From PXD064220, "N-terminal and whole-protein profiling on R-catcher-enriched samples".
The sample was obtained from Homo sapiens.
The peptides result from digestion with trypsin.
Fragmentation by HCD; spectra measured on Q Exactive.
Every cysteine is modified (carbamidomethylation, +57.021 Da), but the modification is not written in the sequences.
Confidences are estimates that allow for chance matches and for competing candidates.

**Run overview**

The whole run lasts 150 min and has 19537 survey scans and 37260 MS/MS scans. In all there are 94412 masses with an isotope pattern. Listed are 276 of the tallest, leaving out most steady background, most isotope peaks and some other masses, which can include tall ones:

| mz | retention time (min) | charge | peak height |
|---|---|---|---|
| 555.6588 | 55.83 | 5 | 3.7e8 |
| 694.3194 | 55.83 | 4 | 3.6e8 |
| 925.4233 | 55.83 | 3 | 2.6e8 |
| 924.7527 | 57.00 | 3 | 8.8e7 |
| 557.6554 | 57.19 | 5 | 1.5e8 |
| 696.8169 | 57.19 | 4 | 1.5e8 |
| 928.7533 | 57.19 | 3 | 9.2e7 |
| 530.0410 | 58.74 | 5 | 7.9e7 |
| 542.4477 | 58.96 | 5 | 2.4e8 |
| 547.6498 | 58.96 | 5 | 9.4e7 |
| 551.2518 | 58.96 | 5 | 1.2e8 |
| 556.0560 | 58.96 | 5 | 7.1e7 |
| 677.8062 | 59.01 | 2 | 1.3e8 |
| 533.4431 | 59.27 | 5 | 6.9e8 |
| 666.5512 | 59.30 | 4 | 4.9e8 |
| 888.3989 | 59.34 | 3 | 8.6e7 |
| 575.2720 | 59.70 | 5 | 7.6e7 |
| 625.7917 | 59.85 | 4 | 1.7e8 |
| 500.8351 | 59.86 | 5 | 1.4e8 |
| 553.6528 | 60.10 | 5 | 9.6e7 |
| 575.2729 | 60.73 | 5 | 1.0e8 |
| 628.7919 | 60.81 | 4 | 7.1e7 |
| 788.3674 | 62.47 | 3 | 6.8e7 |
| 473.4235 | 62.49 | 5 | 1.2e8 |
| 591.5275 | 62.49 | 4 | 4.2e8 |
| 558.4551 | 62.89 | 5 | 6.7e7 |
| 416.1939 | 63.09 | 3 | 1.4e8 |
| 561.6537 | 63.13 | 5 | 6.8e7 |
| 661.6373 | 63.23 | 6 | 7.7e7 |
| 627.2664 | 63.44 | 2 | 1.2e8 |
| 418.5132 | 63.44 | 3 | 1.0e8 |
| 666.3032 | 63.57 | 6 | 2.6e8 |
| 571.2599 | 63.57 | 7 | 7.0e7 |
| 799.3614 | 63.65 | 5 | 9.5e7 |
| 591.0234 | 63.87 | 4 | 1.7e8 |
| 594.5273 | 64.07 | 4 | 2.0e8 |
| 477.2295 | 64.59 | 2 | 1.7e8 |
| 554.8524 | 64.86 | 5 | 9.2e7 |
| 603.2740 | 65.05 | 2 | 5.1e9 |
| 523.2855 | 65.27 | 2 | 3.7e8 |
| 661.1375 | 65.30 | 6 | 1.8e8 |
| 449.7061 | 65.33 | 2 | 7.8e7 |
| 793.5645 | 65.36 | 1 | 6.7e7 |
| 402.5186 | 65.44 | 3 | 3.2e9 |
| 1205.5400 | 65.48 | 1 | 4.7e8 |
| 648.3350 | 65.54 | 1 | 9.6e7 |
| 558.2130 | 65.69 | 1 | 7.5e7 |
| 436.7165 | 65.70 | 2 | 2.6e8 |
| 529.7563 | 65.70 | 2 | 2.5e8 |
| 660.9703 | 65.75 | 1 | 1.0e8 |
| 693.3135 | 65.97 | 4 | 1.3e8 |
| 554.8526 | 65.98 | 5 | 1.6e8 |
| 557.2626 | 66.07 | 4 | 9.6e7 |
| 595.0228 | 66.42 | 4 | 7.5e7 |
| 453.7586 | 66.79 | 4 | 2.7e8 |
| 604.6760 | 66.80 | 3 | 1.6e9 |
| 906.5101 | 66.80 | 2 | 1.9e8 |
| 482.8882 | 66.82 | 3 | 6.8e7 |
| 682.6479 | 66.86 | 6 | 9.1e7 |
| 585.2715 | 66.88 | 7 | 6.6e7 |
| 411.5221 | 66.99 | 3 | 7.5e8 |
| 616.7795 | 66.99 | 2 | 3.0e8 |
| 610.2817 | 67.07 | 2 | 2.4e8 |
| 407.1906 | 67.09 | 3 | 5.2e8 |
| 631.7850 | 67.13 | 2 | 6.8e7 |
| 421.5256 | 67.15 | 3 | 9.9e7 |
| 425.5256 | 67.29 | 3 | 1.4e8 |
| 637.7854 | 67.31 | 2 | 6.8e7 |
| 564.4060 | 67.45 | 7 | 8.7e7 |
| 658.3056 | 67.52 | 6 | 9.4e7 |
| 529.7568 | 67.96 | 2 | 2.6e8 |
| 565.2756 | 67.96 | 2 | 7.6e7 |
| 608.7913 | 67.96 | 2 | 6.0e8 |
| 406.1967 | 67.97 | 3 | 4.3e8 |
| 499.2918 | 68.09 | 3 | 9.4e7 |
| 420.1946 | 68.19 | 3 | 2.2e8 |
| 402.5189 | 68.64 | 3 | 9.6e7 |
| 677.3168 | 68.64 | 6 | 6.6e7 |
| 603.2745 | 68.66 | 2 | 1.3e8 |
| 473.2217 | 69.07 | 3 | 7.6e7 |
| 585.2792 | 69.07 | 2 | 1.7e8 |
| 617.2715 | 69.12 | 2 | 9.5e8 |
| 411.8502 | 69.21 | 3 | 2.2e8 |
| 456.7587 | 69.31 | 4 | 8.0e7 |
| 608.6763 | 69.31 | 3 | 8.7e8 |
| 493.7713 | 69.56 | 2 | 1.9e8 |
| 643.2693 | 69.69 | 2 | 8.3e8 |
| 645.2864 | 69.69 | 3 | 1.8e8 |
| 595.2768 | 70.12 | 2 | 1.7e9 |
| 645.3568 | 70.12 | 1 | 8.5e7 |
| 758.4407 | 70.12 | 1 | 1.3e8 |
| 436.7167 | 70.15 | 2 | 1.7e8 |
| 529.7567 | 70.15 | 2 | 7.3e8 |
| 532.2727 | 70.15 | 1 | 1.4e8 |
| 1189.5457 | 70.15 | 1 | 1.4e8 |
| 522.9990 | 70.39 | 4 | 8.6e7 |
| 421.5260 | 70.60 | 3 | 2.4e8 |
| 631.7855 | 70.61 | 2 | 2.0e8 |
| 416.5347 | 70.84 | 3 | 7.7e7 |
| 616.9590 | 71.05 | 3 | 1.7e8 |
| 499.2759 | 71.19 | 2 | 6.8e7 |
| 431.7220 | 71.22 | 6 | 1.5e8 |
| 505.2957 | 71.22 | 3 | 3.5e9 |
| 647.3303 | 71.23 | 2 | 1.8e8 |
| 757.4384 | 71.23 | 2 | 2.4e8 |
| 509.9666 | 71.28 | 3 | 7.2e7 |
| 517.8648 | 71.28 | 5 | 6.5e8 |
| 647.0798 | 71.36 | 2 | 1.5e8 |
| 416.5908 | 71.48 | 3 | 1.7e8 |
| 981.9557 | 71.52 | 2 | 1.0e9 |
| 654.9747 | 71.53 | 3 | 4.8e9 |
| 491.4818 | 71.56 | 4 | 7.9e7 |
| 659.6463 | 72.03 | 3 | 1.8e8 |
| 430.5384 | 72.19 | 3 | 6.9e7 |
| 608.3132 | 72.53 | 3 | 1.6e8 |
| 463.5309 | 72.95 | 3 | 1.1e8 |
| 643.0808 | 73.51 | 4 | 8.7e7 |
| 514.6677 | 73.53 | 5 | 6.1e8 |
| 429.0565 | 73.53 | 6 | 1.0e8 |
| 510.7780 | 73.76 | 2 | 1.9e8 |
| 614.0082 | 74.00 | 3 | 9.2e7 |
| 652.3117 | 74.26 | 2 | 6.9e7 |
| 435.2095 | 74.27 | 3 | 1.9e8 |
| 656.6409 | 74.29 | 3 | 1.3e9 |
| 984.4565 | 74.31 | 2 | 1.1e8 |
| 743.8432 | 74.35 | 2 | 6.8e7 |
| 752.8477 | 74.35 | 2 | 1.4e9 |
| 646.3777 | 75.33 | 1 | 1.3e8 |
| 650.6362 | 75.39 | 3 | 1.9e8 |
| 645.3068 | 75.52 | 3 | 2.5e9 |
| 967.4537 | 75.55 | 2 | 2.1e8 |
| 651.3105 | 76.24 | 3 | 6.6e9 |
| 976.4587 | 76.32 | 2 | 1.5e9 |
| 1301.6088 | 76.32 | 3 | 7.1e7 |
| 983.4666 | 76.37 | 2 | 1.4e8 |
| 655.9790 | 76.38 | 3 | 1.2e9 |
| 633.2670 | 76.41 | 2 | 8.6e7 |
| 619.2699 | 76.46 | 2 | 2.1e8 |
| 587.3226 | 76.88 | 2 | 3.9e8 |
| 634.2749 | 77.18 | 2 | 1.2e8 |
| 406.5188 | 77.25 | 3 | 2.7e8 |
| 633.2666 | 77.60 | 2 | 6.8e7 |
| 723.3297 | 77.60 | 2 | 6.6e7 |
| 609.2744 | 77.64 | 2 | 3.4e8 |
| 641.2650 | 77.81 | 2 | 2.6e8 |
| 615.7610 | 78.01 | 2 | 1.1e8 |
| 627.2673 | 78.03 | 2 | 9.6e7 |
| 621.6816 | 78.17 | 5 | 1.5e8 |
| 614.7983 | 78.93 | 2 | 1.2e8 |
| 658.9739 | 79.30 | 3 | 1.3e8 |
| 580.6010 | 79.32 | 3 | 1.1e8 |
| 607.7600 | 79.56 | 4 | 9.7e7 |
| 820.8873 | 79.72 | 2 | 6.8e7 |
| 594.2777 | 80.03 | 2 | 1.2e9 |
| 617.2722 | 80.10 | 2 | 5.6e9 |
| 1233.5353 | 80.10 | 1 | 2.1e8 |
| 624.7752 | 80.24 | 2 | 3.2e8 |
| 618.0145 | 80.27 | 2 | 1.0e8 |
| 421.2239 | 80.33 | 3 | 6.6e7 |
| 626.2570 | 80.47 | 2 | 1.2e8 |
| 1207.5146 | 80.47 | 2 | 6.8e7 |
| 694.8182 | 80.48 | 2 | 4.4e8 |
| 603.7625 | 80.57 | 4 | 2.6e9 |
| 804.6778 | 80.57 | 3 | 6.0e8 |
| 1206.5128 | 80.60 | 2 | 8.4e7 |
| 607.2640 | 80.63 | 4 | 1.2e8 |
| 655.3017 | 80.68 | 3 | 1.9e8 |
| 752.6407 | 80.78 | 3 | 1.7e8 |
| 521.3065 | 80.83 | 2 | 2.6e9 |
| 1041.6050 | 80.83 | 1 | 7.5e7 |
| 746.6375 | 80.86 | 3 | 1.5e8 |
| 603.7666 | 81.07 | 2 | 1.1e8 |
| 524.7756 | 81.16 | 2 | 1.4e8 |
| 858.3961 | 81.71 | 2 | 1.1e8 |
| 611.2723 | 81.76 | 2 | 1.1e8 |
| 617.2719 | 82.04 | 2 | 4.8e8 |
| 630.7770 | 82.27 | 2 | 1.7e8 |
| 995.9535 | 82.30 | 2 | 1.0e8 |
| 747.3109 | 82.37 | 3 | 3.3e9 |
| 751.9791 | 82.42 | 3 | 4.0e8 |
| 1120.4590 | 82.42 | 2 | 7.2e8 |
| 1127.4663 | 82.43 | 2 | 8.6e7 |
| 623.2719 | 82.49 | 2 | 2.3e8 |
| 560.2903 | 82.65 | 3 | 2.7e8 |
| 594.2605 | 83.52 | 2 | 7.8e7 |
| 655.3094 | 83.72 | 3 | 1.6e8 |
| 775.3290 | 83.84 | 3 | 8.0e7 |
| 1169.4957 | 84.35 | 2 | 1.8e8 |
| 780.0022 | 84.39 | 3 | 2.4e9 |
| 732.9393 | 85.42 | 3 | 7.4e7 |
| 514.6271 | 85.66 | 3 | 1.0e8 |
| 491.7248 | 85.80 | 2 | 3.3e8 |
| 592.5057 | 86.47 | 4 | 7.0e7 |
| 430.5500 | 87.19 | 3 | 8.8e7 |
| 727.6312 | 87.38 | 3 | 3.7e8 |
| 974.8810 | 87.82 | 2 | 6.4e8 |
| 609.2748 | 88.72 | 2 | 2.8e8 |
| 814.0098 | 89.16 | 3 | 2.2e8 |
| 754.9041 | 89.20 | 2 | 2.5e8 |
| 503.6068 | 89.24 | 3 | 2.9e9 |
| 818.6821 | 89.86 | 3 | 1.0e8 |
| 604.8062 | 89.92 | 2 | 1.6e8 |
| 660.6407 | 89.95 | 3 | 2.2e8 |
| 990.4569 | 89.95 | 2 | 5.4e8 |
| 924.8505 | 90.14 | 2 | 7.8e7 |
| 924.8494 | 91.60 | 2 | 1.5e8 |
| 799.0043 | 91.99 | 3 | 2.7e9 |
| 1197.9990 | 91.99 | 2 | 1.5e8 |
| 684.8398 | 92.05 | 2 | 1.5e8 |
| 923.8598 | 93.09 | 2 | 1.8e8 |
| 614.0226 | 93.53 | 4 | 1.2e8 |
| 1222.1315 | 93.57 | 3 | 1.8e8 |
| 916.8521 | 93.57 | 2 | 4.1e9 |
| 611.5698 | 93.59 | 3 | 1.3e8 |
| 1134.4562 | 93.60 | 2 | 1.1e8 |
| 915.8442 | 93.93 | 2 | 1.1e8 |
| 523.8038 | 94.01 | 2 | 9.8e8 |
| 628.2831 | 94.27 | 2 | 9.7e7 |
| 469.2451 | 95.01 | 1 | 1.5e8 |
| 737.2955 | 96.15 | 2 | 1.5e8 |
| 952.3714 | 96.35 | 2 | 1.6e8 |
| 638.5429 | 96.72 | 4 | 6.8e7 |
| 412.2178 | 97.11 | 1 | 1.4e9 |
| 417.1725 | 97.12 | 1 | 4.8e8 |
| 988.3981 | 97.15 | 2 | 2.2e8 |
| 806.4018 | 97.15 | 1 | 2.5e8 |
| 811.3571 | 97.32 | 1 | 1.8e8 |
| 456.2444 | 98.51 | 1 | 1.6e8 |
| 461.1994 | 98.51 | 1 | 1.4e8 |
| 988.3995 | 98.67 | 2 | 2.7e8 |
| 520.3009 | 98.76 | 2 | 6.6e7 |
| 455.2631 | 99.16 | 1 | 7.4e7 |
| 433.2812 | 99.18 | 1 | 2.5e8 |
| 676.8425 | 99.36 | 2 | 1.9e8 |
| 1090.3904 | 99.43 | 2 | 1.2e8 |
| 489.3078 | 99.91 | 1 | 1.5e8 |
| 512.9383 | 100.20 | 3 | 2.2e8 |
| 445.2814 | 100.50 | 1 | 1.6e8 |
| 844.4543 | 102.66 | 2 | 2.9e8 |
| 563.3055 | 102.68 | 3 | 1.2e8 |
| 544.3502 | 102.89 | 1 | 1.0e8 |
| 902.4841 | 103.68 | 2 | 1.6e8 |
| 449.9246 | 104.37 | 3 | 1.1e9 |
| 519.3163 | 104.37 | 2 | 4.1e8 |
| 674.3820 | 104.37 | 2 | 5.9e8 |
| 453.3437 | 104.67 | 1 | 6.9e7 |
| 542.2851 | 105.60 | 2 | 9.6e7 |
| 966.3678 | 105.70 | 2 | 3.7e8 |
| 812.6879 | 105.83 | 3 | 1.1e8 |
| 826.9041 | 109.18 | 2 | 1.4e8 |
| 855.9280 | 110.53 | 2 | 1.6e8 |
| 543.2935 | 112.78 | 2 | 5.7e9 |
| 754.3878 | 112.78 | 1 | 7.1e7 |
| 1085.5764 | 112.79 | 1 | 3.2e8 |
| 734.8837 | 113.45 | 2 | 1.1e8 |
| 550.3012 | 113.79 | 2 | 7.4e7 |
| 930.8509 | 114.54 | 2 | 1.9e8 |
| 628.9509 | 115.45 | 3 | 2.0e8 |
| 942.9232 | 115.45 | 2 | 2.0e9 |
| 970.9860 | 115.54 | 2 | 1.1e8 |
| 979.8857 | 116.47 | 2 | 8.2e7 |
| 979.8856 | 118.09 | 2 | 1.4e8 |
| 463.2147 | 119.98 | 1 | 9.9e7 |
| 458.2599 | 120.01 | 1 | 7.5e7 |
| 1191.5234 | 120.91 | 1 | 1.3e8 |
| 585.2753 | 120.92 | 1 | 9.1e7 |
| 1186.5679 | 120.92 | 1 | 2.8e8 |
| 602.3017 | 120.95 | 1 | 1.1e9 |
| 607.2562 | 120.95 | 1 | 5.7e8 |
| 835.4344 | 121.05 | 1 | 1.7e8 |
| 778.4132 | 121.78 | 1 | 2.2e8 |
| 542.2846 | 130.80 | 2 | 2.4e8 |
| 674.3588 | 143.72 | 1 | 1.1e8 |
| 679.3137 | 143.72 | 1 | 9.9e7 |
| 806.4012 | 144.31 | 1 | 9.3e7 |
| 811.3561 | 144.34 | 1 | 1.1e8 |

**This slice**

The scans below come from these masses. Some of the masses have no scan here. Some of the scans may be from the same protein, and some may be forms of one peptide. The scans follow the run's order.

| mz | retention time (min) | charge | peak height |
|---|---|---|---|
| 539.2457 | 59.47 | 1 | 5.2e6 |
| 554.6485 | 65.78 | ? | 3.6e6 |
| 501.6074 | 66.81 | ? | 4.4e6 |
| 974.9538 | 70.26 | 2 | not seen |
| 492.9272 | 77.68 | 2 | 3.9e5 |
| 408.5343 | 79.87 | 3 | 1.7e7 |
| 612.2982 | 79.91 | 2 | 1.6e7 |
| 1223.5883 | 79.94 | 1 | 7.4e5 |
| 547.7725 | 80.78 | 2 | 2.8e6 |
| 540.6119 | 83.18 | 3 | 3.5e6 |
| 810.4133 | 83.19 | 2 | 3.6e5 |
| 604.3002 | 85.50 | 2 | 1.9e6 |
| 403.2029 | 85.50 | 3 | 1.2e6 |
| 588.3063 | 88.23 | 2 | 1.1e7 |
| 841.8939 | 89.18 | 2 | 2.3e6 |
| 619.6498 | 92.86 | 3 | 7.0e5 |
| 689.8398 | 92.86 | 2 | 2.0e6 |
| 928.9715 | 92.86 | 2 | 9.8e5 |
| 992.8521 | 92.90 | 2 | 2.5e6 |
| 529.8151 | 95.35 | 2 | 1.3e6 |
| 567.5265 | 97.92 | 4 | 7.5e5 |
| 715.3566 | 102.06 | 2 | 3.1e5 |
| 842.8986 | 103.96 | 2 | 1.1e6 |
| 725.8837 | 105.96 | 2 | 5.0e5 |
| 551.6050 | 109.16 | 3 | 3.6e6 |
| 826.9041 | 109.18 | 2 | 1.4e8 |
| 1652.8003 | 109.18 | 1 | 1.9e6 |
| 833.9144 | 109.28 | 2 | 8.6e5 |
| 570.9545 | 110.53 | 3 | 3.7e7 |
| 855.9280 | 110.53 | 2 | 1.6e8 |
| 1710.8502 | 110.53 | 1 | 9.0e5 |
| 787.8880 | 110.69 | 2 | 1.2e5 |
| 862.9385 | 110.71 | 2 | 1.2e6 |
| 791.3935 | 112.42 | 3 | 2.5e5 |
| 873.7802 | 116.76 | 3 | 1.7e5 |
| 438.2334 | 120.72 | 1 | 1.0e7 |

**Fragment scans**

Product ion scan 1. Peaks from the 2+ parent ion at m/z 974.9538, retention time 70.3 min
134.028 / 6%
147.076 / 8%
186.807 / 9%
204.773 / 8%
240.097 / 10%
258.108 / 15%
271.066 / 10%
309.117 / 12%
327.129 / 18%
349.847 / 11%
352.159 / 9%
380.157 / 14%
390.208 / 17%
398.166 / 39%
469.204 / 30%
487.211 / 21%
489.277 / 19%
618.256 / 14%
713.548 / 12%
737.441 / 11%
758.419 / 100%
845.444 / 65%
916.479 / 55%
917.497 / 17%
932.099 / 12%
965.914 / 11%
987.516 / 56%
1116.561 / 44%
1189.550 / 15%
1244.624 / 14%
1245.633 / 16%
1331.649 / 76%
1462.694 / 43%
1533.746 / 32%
Peptide call: EQSAAMSQEAASPATVQSR [99%]
Source protein: Keratin, type I cytoskeletal 23 (KRT23, Q9C075) (or a close relative), a common contaminant
Annotation: 390.208: y3+, 489.277: y4+, 758.419: y7+, 845.444: y8+, 916.479: y9+, 987.516: y10+, 1116.561: y11+, 1244.624: y12+, 1331.649: y13+, 1462.694: y14+, 1533.746: y15+, 258.108: b2+, 487.211: b5+, 618.256: b6+, 240.097: b2-H2O+, 327.129: b3-H2O+, 398.166: b4-H2O+, 469.204: b5-H2O+, 1245.633: y12+ isotope

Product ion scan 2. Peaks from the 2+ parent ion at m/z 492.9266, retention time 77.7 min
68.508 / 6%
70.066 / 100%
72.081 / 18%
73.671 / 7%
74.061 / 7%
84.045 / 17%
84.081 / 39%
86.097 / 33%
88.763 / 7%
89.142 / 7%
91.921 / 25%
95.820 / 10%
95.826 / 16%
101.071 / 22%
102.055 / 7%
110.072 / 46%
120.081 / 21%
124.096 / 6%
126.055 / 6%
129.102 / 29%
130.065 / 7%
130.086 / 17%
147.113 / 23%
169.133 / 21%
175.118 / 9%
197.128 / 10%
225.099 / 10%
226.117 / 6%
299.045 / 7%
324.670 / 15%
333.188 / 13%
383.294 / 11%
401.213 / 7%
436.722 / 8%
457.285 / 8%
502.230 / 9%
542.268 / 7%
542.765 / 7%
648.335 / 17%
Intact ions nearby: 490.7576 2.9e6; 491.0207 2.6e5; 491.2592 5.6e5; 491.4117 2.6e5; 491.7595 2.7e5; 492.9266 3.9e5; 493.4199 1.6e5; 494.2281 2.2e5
Peptide call: unassigned

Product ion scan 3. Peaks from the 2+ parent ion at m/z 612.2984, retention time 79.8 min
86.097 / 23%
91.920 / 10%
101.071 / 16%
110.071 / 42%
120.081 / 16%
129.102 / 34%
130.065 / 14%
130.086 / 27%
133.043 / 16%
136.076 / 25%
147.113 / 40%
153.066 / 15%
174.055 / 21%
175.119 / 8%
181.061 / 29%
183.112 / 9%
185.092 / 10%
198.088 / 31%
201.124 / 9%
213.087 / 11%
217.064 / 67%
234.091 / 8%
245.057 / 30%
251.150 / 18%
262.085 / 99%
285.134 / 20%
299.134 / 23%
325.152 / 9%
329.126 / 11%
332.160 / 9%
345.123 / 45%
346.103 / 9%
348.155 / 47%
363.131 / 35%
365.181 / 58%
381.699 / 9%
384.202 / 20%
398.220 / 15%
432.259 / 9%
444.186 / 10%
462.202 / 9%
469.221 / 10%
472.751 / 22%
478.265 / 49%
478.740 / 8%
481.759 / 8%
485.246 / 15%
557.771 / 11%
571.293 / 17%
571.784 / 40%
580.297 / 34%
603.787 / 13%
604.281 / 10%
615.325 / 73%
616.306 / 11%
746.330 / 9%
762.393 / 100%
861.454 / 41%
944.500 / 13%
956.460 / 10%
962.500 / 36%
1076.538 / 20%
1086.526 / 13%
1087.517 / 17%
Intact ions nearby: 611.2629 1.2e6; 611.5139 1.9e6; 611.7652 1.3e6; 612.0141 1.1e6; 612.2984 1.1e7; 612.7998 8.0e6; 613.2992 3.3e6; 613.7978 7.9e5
Peptide call: M[+15.9949]NTVFHIW[+31.9898]K [90%]
Source protein: Protein NipSnap homolog 3A (NIPSNAP3A, Q9UFN0)
Annotation: 147.113: y1+, 365.181: y2+, 478.265: y3+, 615.325: y4+, 762.393: y5+, 381.699: y5++, 861.454: y6+, 962.500: y7+, 481.759: y7++, 1076.538: y8+, 262.085: b2+, 363.131: b3+, 462.202: b4+, 746.330: b6+, 129.102: y1-H2O+, 130.086: y1-NH3+, 348.155: y2-NH3+, 944.500: y7-H2O+, 472.751: y7-H2O++, 198.088: b2-CH4SO+, 245.057: b2-NH3+, 299.134: b3-CH4SO+, 345.123: b3-H2O+, 346.103: b3-NH3+, 444.186: b4-H2O+, 234.091: a2+, 580.297: parent-CH4SO++, 603.787: parent-NH3++, 183.112: internal-TV-H2O, 201.124: internal-TV, 251.150: internal-HI, 285.134: internal-FH, 332.160: internal-IW[+31.9898], 384.202: internal-VFH, 398.220: internal-FHI, 469.221: internal-HIW[+31.9898], 86.097: imm L/I, 110.071: imm H, 120.081: imm F

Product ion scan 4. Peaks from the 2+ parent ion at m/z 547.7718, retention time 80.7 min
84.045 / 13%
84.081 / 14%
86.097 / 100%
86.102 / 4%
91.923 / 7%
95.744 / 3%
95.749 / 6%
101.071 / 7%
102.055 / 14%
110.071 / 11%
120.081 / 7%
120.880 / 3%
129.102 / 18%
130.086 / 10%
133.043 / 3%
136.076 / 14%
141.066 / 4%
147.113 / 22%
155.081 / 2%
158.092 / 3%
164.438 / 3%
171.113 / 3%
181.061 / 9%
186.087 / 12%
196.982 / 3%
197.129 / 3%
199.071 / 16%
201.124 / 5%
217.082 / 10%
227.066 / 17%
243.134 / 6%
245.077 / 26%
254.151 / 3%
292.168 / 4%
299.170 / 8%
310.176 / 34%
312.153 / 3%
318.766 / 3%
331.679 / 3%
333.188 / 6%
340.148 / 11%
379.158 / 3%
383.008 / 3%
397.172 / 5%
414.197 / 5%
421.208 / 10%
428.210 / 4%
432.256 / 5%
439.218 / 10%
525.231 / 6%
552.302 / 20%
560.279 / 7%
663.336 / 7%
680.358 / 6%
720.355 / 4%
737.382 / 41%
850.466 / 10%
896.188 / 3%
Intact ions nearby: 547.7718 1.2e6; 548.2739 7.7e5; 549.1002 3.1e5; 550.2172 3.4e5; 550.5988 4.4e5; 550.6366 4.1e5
Peptide call: EDLGQLEYK [99%]
Source protein: Transcription termination factor 4, mitochondrial (MTERF4, Q7Z6M4)
Annotation: 147.113: y1+, 310.176: y2+, 439.218: y3+, 552.302: y4+, 680.358: y5+, 737.382: y6+, 850.466: y7+, 245.077: b2+, 129.102: y1-H2O+, 130.086: y1-NH3+, 421.208: y3-H2O+, 663.336: y5-NH3+, 331.679: y5-H2O++, 720.355: y6-NH3+, 227.066: b2-H2O+, 340.148: b3-H2O+, 397.172: b4-H2O+, 525.231: b5-H2O+, 102.055: a1+, 217.082: a2+, 158.092: internal-GQ-CO, 171.113: internal-LG, 186.087: internal-GQ, 243.134: internal-LE, 299.170: internal-LGQ, 414.197: internal-DLGQ, 428.210: internal-GQLE, 84.045: imm E-H2O, 84.081: imm K-NH3, 86.097: imm L/I, 101.071: imm Q, 136.076: imm Y

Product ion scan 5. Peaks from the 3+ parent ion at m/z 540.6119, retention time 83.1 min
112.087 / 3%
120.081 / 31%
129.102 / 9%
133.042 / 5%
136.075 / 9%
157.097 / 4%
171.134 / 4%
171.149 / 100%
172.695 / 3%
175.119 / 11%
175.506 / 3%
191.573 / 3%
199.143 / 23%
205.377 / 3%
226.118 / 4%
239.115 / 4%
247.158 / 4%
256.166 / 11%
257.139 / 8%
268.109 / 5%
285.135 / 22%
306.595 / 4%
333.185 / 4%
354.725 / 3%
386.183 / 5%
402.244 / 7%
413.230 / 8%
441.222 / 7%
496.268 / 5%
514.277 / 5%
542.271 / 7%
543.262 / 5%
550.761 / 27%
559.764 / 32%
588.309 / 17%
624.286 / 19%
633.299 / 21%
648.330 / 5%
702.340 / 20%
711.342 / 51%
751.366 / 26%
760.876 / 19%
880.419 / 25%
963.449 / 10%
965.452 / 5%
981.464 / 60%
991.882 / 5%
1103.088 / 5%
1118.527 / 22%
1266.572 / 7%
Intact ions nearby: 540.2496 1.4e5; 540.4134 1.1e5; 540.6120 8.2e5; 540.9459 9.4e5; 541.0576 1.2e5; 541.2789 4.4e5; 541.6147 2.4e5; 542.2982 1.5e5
Peptide call: VVGVFHTEYGELNR [99%]
Source protein: Protein NipSnap homolog 3B (NIPSNAP3B, Q9BS92)
Annotation: 175.119: y1+, 402.244: y3+, 588.309: y5+, 751.366: y6+, 880.419: y7+, 981.464: y8+, 1118.527: y9+, 559.764: y9++, 633.299: y10++, 711.342: y12++, 760.876: y13++, 199.143: b2+, 256.166: b3+, 257.139: y4-H2O++, 963.449: y8-H2O+, 550.761: y9-H2O++, 624.286: y10-H2O++, 702.340: y12-H2O++, 171.149: a2+, 129.102: internal-VG-CO, 157.097: internal-VG, 239.115: internal-HT, 285.135: internal-FH, 386.183: internal-FHT, 441.222: internal-GVFH, 112.087: imm R-NH3, 120.081: imm F, 136.075: imm Y

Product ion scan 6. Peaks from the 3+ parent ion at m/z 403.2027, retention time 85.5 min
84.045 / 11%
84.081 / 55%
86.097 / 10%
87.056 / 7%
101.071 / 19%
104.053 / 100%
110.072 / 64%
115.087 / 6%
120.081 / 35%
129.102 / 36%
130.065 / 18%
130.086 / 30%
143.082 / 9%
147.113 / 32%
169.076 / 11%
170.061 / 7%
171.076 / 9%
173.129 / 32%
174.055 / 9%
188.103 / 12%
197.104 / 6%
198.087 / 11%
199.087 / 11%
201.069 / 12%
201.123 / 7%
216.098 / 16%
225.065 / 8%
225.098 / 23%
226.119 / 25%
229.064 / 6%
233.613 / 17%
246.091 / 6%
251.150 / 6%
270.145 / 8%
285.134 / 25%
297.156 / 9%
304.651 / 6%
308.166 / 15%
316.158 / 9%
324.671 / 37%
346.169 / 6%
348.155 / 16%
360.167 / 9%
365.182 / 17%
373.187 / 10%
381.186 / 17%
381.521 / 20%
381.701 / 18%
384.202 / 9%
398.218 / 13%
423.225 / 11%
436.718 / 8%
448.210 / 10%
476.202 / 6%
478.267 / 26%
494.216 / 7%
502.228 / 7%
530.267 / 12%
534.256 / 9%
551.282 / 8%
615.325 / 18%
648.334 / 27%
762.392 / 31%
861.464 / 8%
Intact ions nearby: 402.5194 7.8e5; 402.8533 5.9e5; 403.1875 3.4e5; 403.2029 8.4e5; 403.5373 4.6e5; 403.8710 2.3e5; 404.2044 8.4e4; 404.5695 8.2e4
Relative to scan 3, this peptide measures about 16.00 Da lighter. Shared peaks include scan 3's y1+, y2+, y3+, y4+, y5+, y5++ and y6+. Moved by the same mass: scan 3's b2+ to 246.091.
Peptide call: MNTVFHIW[+31.9898]K [90%]
Source protein: Protein NipSnap homolog 3A (NIPSNAP3A, Q9UFN0)
Annotation: 147.113: y1+, 365.182: y2+, 478.267: y3+, 615.325: y4+, 308.166: y4++, 762.392: y5+, 381.701: y5++, 861.464: y6+, 246.091: b2+, 129.102: y1-H2O+, 130.086: y1-NH3+, 348.155: y2-NH3+, 373.187: y5-NH3++, 530.267: y8-NH3++, 229.064: b2-NH3+, 173.129: internal-TV-CO, 188.103: internal-NT-CO, 198.087: internal-NT-H2O, 201.123: internal-TV, 216.098: internal-NT, 251.150: internal-HI, 285.134: internal-FH, 384.202: internal-VFH, 398.218: internal-FHI, 84.081: imm K-NH3, 86.097: imm L/I, 87.056: imm N, 104.053: imm M, 110.072: imm H, 120.081: imm F

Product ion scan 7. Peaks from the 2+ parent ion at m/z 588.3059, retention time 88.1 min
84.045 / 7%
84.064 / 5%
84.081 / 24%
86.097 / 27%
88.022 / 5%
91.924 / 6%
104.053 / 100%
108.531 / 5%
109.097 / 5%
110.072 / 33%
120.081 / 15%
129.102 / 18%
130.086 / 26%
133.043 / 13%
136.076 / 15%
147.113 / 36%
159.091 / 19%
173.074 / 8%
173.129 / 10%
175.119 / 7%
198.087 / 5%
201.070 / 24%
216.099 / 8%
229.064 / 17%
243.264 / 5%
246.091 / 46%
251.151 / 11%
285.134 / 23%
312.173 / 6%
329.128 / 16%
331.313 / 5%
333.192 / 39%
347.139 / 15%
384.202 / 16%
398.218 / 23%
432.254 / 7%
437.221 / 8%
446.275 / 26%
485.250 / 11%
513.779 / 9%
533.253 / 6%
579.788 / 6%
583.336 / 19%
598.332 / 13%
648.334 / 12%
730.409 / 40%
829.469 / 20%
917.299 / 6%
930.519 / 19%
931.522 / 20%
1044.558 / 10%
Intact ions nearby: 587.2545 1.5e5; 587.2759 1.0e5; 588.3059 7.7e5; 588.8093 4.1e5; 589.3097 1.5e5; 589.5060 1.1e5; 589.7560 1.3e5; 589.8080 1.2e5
Compared with scan 6, this peptide measures about 31.99 Da lighter. Shared peaks include scan 6's b2+ and y1+. Moved by the same mass: scan 6's y2+ to 333.192, y3+ to 446.275, y4+ to 583.336, y5+ to 730.409, y6+ to 829.469.
Peptide call: MNTVFHIWK [99%]
Source protein: Protein NipSnap homolog 3A (NIPSNAP3A, Q9UFN0)
Annotation: 147.113: y1+, 333.192: y2+, 446.275: y3+, 583.336: y4+, 730.409: y5+, 829.469: y6+, 930.519: y7+, 1044.558: y8+, 246.091: b2+, 347.139: b3+, 129.102: y1-H2O+, 130.086: y1-NH3+, 513.779: y8-H2O++, 229.064: b2-NH3+, 329.128: b3-H2O+, 579.788: parent-NH3++, 198.087: internal-NT-H2O, 216.099: internal-NT, 251.151: internal-HI, 285.134: internal-FH, 384.202: internal-VFH, 398.218: internal-FHI, 485.250: internal-TVFH, 84.081: imm K-NH3, 86.097: imm L/I, 104.053: imm M, 110.072: imm H, 120.081: imm F, 159.091: imm W, 931.522: y7+ isotope

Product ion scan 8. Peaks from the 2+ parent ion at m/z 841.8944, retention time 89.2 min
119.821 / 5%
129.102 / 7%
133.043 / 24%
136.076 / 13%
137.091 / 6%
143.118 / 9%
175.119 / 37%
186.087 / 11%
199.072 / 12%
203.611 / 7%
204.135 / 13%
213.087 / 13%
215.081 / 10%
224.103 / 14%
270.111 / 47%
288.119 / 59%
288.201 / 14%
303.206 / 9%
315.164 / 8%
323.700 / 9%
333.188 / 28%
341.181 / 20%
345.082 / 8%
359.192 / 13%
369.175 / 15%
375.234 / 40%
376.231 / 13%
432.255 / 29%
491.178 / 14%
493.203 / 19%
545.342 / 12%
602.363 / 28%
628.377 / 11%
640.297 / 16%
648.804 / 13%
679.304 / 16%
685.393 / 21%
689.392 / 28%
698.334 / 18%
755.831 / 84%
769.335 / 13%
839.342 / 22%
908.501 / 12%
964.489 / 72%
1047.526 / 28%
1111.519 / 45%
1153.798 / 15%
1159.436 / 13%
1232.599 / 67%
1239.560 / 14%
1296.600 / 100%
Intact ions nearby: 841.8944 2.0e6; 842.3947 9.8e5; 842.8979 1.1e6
Peptide call: ESAVGQM[+15.9949]GW[+31.9898]SGGLSLR [90%]
Source protein: 182 kDa tankyrase-1-binding protein (TNKS1BP1, Q9C0C2)
Annotation: 175.119: y1+, 288.201: y2+, 375.234: y3+, 545.342: y5+, 602.363: y6+, 689.392: y7+, 964.489: y9+, 1111.519: y10+, 1239.560: y11+, 1296.600: y12+, 648.804: y12++, 698.334: y13++, 288.119: b3+, 1047.526: y10-CH4SO+, 1232.599: y12-CH4SO+, 640.297: y12-NH3++, 199.072: b2-H2O+, 270.111: b3-H2O+, 369.175: b4-H2O+, 186.087: internal-GQ, 315.164: internal-SAVG

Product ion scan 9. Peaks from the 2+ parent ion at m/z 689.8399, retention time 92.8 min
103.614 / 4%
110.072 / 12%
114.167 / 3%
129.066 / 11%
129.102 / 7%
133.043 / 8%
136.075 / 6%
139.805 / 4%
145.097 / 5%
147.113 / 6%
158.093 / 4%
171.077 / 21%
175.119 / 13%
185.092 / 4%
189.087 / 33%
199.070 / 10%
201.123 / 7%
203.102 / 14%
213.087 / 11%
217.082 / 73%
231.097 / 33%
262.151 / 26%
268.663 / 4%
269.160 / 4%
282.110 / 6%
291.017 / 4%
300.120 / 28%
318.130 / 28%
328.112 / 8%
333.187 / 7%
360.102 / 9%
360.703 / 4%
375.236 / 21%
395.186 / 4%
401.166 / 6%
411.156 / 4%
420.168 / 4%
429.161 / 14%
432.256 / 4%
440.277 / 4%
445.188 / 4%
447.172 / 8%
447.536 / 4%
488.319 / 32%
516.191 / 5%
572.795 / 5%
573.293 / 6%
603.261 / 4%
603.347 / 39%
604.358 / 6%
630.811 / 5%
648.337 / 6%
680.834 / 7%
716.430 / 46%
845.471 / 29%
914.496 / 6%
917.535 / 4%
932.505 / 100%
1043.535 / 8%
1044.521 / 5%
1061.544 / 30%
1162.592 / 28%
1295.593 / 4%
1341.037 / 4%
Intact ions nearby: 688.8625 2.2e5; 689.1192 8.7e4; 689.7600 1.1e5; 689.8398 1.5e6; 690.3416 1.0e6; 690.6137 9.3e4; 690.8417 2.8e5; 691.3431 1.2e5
Peptide call: TDTESELDLISR [99%]
Source protein: C-1-tetrahydrofolate synthase, cytoplasmic (MTHFD1, P11586)
Annotation: 175.119: y1+, 262.151: y2+, 375.236: y3+, 488.319: y4+, 603.347: y5+, 716.430: y6+, 845.471: y7+, 932.505: y8+, 1061.544: y9+, 1162.592: y10+, 217.082: b2+, 318.130: b3+, 447.172: b4+, 158.093: y1-NH3+, 914.496: y8-H2O+, 1043.535: y9-H2O+, 1044.521: y9-NH3+, 572.795: y10-H2O++, 573.293: y10-NH3++, 199.070: b2-H2O+, 300.120: b3-H2O+, 429.161: b4-H2O+, 516.191: b5-H2O+, 189.087: a2+, 680.834: parent-H2O++, 201.123: internal-IS, 203.102: internal-TE-CO, 213.087: internal-TE-H2O, 231.097: internal-TE

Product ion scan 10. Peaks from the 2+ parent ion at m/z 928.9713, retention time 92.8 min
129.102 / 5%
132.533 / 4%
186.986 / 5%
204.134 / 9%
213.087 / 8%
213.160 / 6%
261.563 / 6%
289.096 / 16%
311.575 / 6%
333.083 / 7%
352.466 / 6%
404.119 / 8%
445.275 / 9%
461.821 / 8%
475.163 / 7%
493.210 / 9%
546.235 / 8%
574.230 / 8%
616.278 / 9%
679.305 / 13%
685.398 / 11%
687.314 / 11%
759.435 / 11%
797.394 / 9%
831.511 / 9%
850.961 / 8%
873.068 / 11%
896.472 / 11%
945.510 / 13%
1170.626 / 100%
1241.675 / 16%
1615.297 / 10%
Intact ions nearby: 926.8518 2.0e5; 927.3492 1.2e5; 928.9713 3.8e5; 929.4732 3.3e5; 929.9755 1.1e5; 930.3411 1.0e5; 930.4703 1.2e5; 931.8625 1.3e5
Peptide call: VLDCGAAPGAWSQVAVQK [90%]
Source protein: rRNA methyltransferase 2, mitochondrial (MRM2, Q9UI43)
Annotation: 445.275: y4+, 759.435: y7+, 945.510: y8+, 1170.626: y11+, 1241.675: y12+, 213.160: b2+, 616.278: b6+, 687.314: b7+, 129.102: y1-H2O+, 289.096: internal-CGA, 333.083: internal-DCG

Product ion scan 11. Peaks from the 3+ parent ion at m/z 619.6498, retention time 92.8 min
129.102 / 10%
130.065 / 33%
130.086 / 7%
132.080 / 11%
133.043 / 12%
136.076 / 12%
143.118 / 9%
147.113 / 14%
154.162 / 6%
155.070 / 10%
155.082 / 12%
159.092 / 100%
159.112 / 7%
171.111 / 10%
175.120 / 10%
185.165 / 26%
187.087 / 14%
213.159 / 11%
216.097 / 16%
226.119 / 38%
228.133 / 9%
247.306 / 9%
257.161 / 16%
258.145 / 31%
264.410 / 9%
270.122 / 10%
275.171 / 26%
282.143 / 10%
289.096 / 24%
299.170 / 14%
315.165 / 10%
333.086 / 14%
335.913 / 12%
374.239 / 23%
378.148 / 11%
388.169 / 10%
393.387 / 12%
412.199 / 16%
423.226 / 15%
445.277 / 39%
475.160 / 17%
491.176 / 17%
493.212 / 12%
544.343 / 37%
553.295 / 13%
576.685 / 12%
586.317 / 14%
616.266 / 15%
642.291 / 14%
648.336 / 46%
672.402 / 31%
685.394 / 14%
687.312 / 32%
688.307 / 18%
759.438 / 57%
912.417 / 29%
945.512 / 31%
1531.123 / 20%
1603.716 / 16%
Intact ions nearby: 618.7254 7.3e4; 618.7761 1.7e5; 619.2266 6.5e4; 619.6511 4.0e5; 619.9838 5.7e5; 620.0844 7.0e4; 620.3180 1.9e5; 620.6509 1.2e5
The same neutral mass as scan 10, at another charge and at about the same time. Shared peaks include scan 10's b2+, b6+, b7+, y4+, y7+ and y8+.
Peptide call: VLDCGAAPGAWSQVAVQK [99%]
Source protein: rRNA methyltransferase 2, mitochondrial (MRM2, Q9UI43)
Annotation: 147.113: y1+, 275.171: y2+, 374.239: y3+, 445.277: y4+, 544.343: y5+, 672.402: y6+, 759.438: y7+, 945.512: y8+, 213.159: b2+, 616.266: b6+, 687.312: b7+, 912.417: b10+, 129.102: y1-H2O+, 130.086: y1-NH3+, 257.161: y2-H2O+, 258.145: y2-NH3+, 648.336: y13-NH3++, 185.165: a2+, 143.118: internal-VA-CO, 155.082: internal-PG, 171.111: internal-VA, 216.097: internal-SQ, 226.119: internal-APG, 228.133: internal-QV, 289.096: internal-CGA, 299.170: internal-QVA, 315.165: internal-SQV, 333.086: internal-DCG, 412.199: internal-PGAW, 133.043: imm C(cam), 159.092: imm W

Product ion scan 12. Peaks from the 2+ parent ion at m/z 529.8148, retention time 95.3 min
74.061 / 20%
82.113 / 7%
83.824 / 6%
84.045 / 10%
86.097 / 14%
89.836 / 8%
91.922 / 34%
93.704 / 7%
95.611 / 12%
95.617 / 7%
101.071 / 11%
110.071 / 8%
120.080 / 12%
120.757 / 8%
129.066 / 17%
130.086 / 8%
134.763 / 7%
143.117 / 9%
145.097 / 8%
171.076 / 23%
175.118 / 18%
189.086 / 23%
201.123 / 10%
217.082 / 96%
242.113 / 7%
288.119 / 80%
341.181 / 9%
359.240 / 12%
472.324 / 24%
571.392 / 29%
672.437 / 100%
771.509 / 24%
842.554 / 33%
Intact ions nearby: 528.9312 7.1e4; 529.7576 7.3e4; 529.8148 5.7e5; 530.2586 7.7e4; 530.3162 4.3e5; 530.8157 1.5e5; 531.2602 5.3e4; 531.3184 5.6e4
Peptide call: TDAVTVLLAR [99%]
Source protein: Protein WWC3 (WWC3, Q9ULE0)
Annotation: 175.118: y1+, 359.240: y3+, 472.324: y4+, 571.392: y5+, 672.437: y6+, 771.509: y7+, 217.082: b2+, 288.119: b3+, 74.061: a1+, 189.086: a2+, 201.123: internal-VT, 86.097: imm L/I

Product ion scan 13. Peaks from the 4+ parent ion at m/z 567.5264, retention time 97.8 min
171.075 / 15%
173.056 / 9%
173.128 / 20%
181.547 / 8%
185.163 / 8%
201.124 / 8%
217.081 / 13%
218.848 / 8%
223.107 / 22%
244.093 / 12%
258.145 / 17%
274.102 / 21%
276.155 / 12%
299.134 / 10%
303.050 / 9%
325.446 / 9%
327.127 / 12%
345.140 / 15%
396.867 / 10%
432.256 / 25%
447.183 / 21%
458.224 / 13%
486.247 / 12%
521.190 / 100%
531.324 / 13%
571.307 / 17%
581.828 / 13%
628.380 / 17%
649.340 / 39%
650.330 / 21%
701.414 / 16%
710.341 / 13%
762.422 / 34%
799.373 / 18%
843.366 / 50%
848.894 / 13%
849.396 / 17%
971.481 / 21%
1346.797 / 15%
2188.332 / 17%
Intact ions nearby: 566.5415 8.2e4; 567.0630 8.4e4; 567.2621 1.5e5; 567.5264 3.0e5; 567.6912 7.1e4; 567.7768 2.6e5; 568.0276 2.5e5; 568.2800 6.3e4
Peptide call: TDGALLVNAM[+15.9949]FFKPHW[+31.9898]DEK [35%]; else another sequence or form [65%]
Source protein: Serpin H1 (SERPINH1, P50454), if the peptide is right
Annotation: 276.155: y2+, 843.366: y6+, 848.894: y13++, 217.081: b2+, 274.102: b3+, 345.140: b4+, 458.224: b5+, 571.307: b6+, 258.145: y2-H2O+, 327.127: b4-H2O+, 244.093: internal-DGA, 849.396: y13++ isotope

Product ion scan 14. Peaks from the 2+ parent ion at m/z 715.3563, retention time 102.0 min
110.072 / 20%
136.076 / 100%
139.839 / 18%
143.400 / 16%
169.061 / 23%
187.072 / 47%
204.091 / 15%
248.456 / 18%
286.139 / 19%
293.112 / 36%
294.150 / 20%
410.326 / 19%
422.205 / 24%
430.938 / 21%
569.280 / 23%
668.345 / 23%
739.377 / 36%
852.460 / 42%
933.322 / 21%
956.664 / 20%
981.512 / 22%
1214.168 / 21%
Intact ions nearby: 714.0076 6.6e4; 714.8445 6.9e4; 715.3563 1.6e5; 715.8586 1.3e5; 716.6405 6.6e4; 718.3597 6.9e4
Peptide call: EGVYELAVFQM[+15.9949]K [99%]
Source protein: Protein NipSnap homolog 3B (NIPSNAP3B, Q9BS92)
Annotation: 294.150: y2+, 422.205: y3+, 569.280: y4+, 668.345: y5+, 739.377: y6+, 852.460: y7+, 981.512: y8+, 187.072: b2+, 286.139: b3+, 169.061: b2-H2O+, 293.112: internal-YE, 136.076: imm Y

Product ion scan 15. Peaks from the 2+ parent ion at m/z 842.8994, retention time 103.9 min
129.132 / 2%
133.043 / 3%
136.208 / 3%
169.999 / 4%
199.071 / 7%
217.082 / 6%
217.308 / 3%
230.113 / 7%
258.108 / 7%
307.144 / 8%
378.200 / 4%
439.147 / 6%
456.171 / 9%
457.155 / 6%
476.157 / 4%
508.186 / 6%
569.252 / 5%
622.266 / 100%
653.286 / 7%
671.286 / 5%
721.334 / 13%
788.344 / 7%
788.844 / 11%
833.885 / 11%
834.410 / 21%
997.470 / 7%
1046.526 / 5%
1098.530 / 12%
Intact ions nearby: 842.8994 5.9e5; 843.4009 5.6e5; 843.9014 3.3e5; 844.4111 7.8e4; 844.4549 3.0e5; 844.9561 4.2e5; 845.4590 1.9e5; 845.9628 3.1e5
Peptide call: QESEITYLVPW[+31.9898]CK [90%]
Source protein: Protein NipSnap homolog 3A (NIPSNAP3A, Q9UFN0)
Annotation: 307.144: y2+, 622.266: y4+, 721.334: y5+, 834.410: y6+, 1098.530: y8+, 258.108: b2+, 508.186: y3-NH3+, 456.171: b4-H2O+, 457.155: b4-NH3+, 569.252: b5-H2O+, 671.286: b6-NH3+, 230.113: a2+, 833.885: parent-H2O++, 199.071: internal-ES-H2O, 217.082: internal-ES, 378.200: internal-ITY, 476.157: internal-PW[+31.9898]C, 133.043: imm C(cam)

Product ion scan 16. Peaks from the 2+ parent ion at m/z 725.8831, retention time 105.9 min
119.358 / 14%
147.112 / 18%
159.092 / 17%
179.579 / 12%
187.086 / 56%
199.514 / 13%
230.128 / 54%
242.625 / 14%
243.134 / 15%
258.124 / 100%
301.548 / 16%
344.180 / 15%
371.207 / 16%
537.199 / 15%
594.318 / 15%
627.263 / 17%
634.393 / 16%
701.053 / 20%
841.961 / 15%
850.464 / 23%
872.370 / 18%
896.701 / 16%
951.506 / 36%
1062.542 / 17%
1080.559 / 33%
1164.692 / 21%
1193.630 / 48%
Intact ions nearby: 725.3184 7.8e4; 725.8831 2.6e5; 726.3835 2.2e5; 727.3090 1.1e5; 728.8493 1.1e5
Peptide call: AWLETSEGFAVIK [99%]
Source protein: 3-hydroxy-3-methylglutaryl-coenzyme A reductase (HMGCR, P04035)
Annotation: 147.112: y1+, 634.393: y6+, 850.464: y8+, 951.506: y9+, 1080.559: y10+, 1193.630: y11+, 258.124: b2+, 371.207: b3+, 1062.542: y10-H2O+, 230.128: a2+, 243.134: internal-LE, 344.180: internal-LET, 159.092: imm W

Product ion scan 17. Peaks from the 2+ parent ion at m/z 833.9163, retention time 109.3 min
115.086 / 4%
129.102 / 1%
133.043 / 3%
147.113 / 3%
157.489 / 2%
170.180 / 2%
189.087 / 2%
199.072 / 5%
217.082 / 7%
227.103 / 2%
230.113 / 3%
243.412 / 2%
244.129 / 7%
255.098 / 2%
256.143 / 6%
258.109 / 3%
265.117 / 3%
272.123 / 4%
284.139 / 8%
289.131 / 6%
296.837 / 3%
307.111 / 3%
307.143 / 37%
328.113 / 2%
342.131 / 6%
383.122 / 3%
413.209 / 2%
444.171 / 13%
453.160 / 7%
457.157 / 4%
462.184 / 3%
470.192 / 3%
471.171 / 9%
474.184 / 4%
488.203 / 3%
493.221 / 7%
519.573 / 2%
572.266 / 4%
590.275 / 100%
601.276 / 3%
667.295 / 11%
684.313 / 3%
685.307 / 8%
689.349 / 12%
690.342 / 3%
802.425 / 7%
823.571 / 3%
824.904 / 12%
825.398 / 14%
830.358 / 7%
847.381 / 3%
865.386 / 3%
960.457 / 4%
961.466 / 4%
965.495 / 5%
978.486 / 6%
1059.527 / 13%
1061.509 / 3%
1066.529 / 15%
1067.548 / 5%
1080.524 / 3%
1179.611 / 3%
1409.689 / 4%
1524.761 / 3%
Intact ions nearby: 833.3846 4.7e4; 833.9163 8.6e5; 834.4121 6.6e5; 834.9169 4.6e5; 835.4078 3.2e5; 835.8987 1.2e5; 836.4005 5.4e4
Peptide call: QE[+14.0157]SEITYLVPWCK [70%]; else QESE[+14.0157]ITYLVPWCK [20%]; else another sequence or form [10%]
Positional isomers that this scan does not fully resolve.
Source protein: Protein NipSnap homolog 3A (NIPSNAP3A, Q9UFN0)
Annotation (best match): 147.113: y1+, 307.143: y2+, 493.221: y3+, 590.275: y4+, 689.349: y5+, 802.425: y6+, 965.495: y7+, 1066.529: y8+, 1179.611: y9+, 272.123: b2+, 488.203: b4+, 601.276: b5+, 865.386: b7+, 978.486: b8+, 129.102: y1-H2O+, 289.131: y2-H2O+, 572.266: y4-H2O+, 255.098: b2-NH3+, 342.131: b3-NH3+, 470.192: b4-H2O+, 471.171: b4-NH3+, 684.313: b6-H2O+, 685.307: b6-NH3+, 847.381: b7-H2O+, 960.457: b8-H2O+, 961.466: b8-NH3+, 1059.527: b9-H2O+, 244.129: a2+, 824.904: parent-H2O++, 825.398: parent-NH3++, 189.087: internal-SE-CO, 199.072: internal-SE-H2O, 217.082: internal-SE, 256.143: internal-PW-CO, 265.117: internal-TY, 284.139: internal-PW, 444.171: internal-PWC, 133.043: imm C(cam)

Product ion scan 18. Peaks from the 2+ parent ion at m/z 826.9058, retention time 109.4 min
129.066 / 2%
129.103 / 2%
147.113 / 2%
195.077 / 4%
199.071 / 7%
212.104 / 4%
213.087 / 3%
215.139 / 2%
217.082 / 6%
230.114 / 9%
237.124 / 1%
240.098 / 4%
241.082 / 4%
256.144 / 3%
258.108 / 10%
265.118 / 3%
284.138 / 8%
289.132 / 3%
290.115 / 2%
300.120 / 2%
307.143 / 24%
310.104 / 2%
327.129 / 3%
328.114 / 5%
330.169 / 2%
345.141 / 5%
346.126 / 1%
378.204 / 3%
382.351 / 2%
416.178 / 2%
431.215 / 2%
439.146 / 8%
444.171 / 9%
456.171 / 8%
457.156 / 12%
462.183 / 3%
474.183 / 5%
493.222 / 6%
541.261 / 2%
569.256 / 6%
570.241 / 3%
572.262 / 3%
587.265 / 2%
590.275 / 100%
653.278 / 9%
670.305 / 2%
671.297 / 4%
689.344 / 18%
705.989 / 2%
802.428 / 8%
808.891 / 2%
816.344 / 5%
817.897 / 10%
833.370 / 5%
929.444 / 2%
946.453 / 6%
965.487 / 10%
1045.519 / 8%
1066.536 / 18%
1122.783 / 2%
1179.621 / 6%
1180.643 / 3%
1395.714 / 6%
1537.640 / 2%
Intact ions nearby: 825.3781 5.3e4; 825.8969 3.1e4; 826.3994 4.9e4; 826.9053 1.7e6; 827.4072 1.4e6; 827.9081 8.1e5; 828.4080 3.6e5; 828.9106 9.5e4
Against scan 15, the neutral mass is about 31.99 Da lighter. Recurring here: scan 15's b2+ and y2+. Moved by the same mass: that scan's y4+ to 590.275, y5+ to 689.344, y6+ to 802.428, y8+ to 1066.536.
Peptide call: QESEITYLVPWCK [99%]
Source protein: Protein NipSnap homolog 3A (NIPSNAP3A, Q9UFN0)
Annotation: 147.113: y1+, 307.143: y2+, 493.222: y3+, 590.275: y4+, 689.344: y5+, 802.428: y6+, 965.487: y7+, 1066.536: y8+, 1179.621: y9+, 258.108: b2+, 345.141: b3+, 474.183: b4+, 587.265: b5+, 129.103: y1-H2O+, 289.132: y2-H2O+, 290.115: y2-NH3+, 572.262: y4-H2O+, 240.098: b2-H2O+, 241.082: b2-NH3+, 327.129: b3-H2O+, 328.114: b3-NH3+, 456.171: b4-H2O+, 457.156: b4-NH3+, 569.256: b5-H2O+, 570.241: b5-NH3+, 670.305: b6-H2O+, 833.370: b7-H2O+, 946.453: b8-H2O+, 1045.519: b9-H2O+, 230.114: a2+, 817.897: parent-H2O++, 199.071: internal-ES-H2O, 215.139: internal-IT, 217.082: internal-ES, 237.124: internal-TY-CO, 256.144: internal-PW-CO, 265.118: internal-TY, 284.138: internal-PW, 346.126: internal-ESE, 378.204: internal-ITY, 431.215: internal-SEIT, 444.171: internal-PWC

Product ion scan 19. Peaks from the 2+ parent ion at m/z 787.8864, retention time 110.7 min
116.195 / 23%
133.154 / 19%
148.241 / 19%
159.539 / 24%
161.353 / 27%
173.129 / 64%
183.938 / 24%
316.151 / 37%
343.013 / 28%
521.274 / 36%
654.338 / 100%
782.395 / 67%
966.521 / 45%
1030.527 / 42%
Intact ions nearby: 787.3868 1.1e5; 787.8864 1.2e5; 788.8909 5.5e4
Peptide call: SLDYEALQGFQFR as its M+1 isotope [90%]
Source protein: Protocadherin beta-13 (PCDHB13, Q9Y5F0) (or a close relative)
Annotation: 654.338: y5+, 782.395: y6+, 966.521: y8+, 316.151: b3+, 173.129: a2+

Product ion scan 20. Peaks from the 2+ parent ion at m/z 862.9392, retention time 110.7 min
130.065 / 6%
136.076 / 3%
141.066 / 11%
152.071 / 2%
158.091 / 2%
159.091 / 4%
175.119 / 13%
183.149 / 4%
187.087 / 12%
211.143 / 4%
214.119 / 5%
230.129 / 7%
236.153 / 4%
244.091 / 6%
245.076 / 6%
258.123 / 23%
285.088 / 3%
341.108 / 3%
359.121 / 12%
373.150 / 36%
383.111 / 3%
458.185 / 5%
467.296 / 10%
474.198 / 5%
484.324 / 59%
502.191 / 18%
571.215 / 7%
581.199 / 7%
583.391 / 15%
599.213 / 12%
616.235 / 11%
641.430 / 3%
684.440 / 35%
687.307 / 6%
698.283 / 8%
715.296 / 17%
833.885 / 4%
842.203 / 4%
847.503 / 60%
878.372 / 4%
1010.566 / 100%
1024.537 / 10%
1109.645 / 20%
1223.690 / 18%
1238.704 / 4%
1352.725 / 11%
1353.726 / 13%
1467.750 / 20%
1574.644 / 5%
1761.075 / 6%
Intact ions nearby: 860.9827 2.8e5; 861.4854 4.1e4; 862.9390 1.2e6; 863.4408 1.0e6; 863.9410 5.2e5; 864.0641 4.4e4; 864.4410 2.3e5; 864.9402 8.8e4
Peptide call: unknown

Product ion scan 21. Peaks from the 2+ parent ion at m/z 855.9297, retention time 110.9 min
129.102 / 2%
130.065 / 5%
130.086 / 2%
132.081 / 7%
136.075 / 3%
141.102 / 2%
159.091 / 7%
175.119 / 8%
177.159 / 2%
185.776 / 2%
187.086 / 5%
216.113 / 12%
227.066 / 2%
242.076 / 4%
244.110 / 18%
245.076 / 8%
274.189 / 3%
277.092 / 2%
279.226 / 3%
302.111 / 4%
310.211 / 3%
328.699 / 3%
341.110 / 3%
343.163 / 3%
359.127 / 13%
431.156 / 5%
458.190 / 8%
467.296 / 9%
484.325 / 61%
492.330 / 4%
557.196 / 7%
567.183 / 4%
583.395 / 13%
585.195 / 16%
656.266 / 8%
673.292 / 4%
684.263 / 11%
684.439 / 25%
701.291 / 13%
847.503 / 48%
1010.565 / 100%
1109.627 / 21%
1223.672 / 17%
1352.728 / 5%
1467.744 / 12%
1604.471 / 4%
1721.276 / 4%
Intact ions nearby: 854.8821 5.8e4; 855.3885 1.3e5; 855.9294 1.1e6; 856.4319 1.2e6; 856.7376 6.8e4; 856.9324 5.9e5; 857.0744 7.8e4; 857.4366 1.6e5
Peptide call: GWDENVYYTVPLVR [99%]
Source protein: Protein NipSnap homolog 1 (NIPSNAP1, Q9BPW8)
Annotation: 175.119: y1+, 274.189: y2+, 484.325: y4+, 583.395: y5+, 684.439: y6+, 847.503: y7+, 1010.565: y8+, 1109.627: y9+, 1223.672: y10+, 1352.728: y11+, 1467.744: y12+, 244.110: b2+, 701.291: b6+, 467.296: y4-NH3+, 585.195: b5-NH3+, 684.263: b6-NH3+, 216.113: a2+, 673.292: a6+, 227.066: internal-DE-H2O, 245.076: internal-DE, 302.111: internal-WD, 310.211: internal-VPL, 343.163: internal-ENV, 431.156: internal-WDE, 458.190: internal-DENV, 136.075: imm Y, 159.091: imm W

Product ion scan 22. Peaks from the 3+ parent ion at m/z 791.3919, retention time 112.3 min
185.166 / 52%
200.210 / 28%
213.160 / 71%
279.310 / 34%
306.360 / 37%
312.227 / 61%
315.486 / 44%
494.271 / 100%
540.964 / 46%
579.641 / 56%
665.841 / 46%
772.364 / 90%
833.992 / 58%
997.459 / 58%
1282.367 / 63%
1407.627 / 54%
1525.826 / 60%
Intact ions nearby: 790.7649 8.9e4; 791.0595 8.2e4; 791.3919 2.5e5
Peptide call: VLVIGCGNSELSEQLYDVGYR as its M+1 isotope [55%]; else another sequence or form [45%]
Source protein: eEF1A lysine and N-terminal methyltransferase (METTL13, Q8N6R0), if the peptide is right
Annotation: 494.271: y4+, 772.364: y6+, 213.160: b2+, 312.227: b3+, 185.166: a2+

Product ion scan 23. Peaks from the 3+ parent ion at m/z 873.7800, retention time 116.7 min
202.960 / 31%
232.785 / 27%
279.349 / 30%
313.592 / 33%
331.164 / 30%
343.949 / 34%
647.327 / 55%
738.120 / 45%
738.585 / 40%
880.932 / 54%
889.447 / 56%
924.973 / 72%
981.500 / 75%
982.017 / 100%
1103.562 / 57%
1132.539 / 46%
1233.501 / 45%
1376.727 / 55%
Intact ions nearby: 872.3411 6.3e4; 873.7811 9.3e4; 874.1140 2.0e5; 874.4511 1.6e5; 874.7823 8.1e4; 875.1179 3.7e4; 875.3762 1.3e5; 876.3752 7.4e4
Peptide call: GASAEELLAQCLSSSLLLEKEENK [60%]; else another sequence or form [40%]
Source protein: Germinal-center associated nuclear protein (MCM3AP, O60318), if the peptide is right
Annotation: 647.327: y5+, 889.447: y7+, 1376.727: y12+, 924.973: y16++, 981.500: y17++, 880.932: y15-NH3++

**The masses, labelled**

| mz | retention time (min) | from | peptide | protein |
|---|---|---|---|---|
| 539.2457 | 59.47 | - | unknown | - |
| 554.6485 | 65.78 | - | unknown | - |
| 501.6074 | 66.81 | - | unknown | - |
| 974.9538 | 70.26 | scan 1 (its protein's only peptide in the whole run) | EQSAAMSQEAASPATVQSR | KRT23 (or a close relative), a contaminant (rests on one peptide) |
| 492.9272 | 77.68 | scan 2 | unknown | - |
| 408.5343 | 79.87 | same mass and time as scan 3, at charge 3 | M[+15.9949]NTVFHIW[+31.9898]K | NIPSNAP3A |
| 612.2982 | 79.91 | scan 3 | M[+15.9949]NTVFHIW[+31.9898]K | NIPSNAP3A |
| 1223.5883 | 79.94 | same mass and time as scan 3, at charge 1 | M[+15.9949]NTVFHIW[+31.9898]K | NIPSNAP3A |
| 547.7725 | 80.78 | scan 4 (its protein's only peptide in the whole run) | EDLGQLEYK | MTERF4 (rests on one peptide) |
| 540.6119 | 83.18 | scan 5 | VVGVFHTEYGELNR | NIPSNAP3B |
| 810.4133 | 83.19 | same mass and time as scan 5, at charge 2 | VVGVFHTEYGELNR | NIPSNAP3B |
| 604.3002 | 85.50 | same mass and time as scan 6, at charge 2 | MNTVFHIW[+31.9898]K | NIPSNAP3A |
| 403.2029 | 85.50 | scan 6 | MNTVFHIW[+31.9898]K | NIPSNAP3A |
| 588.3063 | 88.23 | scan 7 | MNTVFHIWK | NIPSNAP3A |
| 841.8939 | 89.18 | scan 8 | ESAVGQM[+15.9949]GW[+31.9898]SGGLSLR | TNKS1BP1 |
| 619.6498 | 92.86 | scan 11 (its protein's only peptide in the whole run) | VLDCGAAPGAWSQVAVQK | MRM2 (rests on one peptide) |
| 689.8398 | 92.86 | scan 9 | TDTESELDLISR | MTHFD1 |
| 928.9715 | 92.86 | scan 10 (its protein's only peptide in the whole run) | VLDCGAAPGAWSQVAVQK | MRM2 (rests on one peptide) |
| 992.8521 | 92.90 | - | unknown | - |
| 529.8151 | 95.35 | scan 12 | TDAVTVLLAR | WWC3 |
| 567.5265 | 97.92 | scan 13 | TDGALLVNAM[+15.9949]FFKPHW[+31.9898]DEK (only a guess) | SERPINH1, if the peptide is right |
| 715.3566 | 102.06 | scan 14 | EGVYELAVFQM[+15.9949]K | NIPSNAP3B |
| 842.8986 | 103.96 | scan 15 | QESEITYLVPW[+31.9898]CK | NIPSNAP3A |
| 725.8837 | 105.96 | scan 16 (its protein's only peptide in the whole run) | AWLETSEGFAVIK | HMGCR (rests on one peptide) |
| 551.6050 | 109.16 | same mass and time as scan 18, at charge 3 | QESEITYLVPWCK | NIPSNAP3A |
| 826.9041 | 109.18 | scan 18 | QESEITYLVPWCK | NIPSNAP3A |
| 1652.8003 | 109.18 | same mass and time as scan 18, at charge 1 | QESEITYLVPWCK | NIPSNAP3A |
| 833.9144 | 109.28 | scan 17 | QE[+14.0157]SEITYLVPWCK (site uncertain) | NIPSNAP3A |
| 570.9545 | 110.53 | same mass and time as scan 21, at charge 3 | GWDENVYYTVPLVR | NIPSNAP1 |
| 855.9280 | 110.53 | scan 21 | GWDENVYYTVPLVR | NIPSNAP1 |
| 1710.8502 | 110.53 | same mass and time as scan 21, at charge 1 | GWDENVYYTVPLVR | NIPSNAP1 |
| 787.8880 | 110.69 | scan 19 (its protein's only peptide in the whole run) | SLDYEALQGFQFR as its M+1 isotope | PCDHB13 (or a close relative) (rests on one peptide) |
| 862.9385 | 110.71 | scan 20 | unknown | - |
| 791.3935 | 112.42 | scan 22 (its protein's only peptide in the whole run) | VLVIGCGNSELSEQLYDVGYR as its M+1 isotope (uncertain) | METTL13, if the peptide is right (rests on one peptide) |
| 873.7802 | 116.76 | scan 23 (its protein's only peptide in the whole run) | GASAEELLAQCLSSSLLLEKEENK (uncertain) | MCM3AP, if the peptide is right (rests on one peptide) |
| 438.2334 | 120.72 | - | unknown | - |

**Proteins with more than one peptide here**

- Scans 3, 6, 7, 15, 17 and 18: 2 peptides of Protein NipSnap homolog 3A (NIPSNAP3A, Q9UFN0). These scans cover residues 81-89 and 124-136 of its 247 residues.
- Scans 5 and 14: 2 peptides of Protein NipSnap homolog 3B (NIPSNAP3B, Q9BS92). These scans cover residues 143-154 and 180-193 of its 247 residues.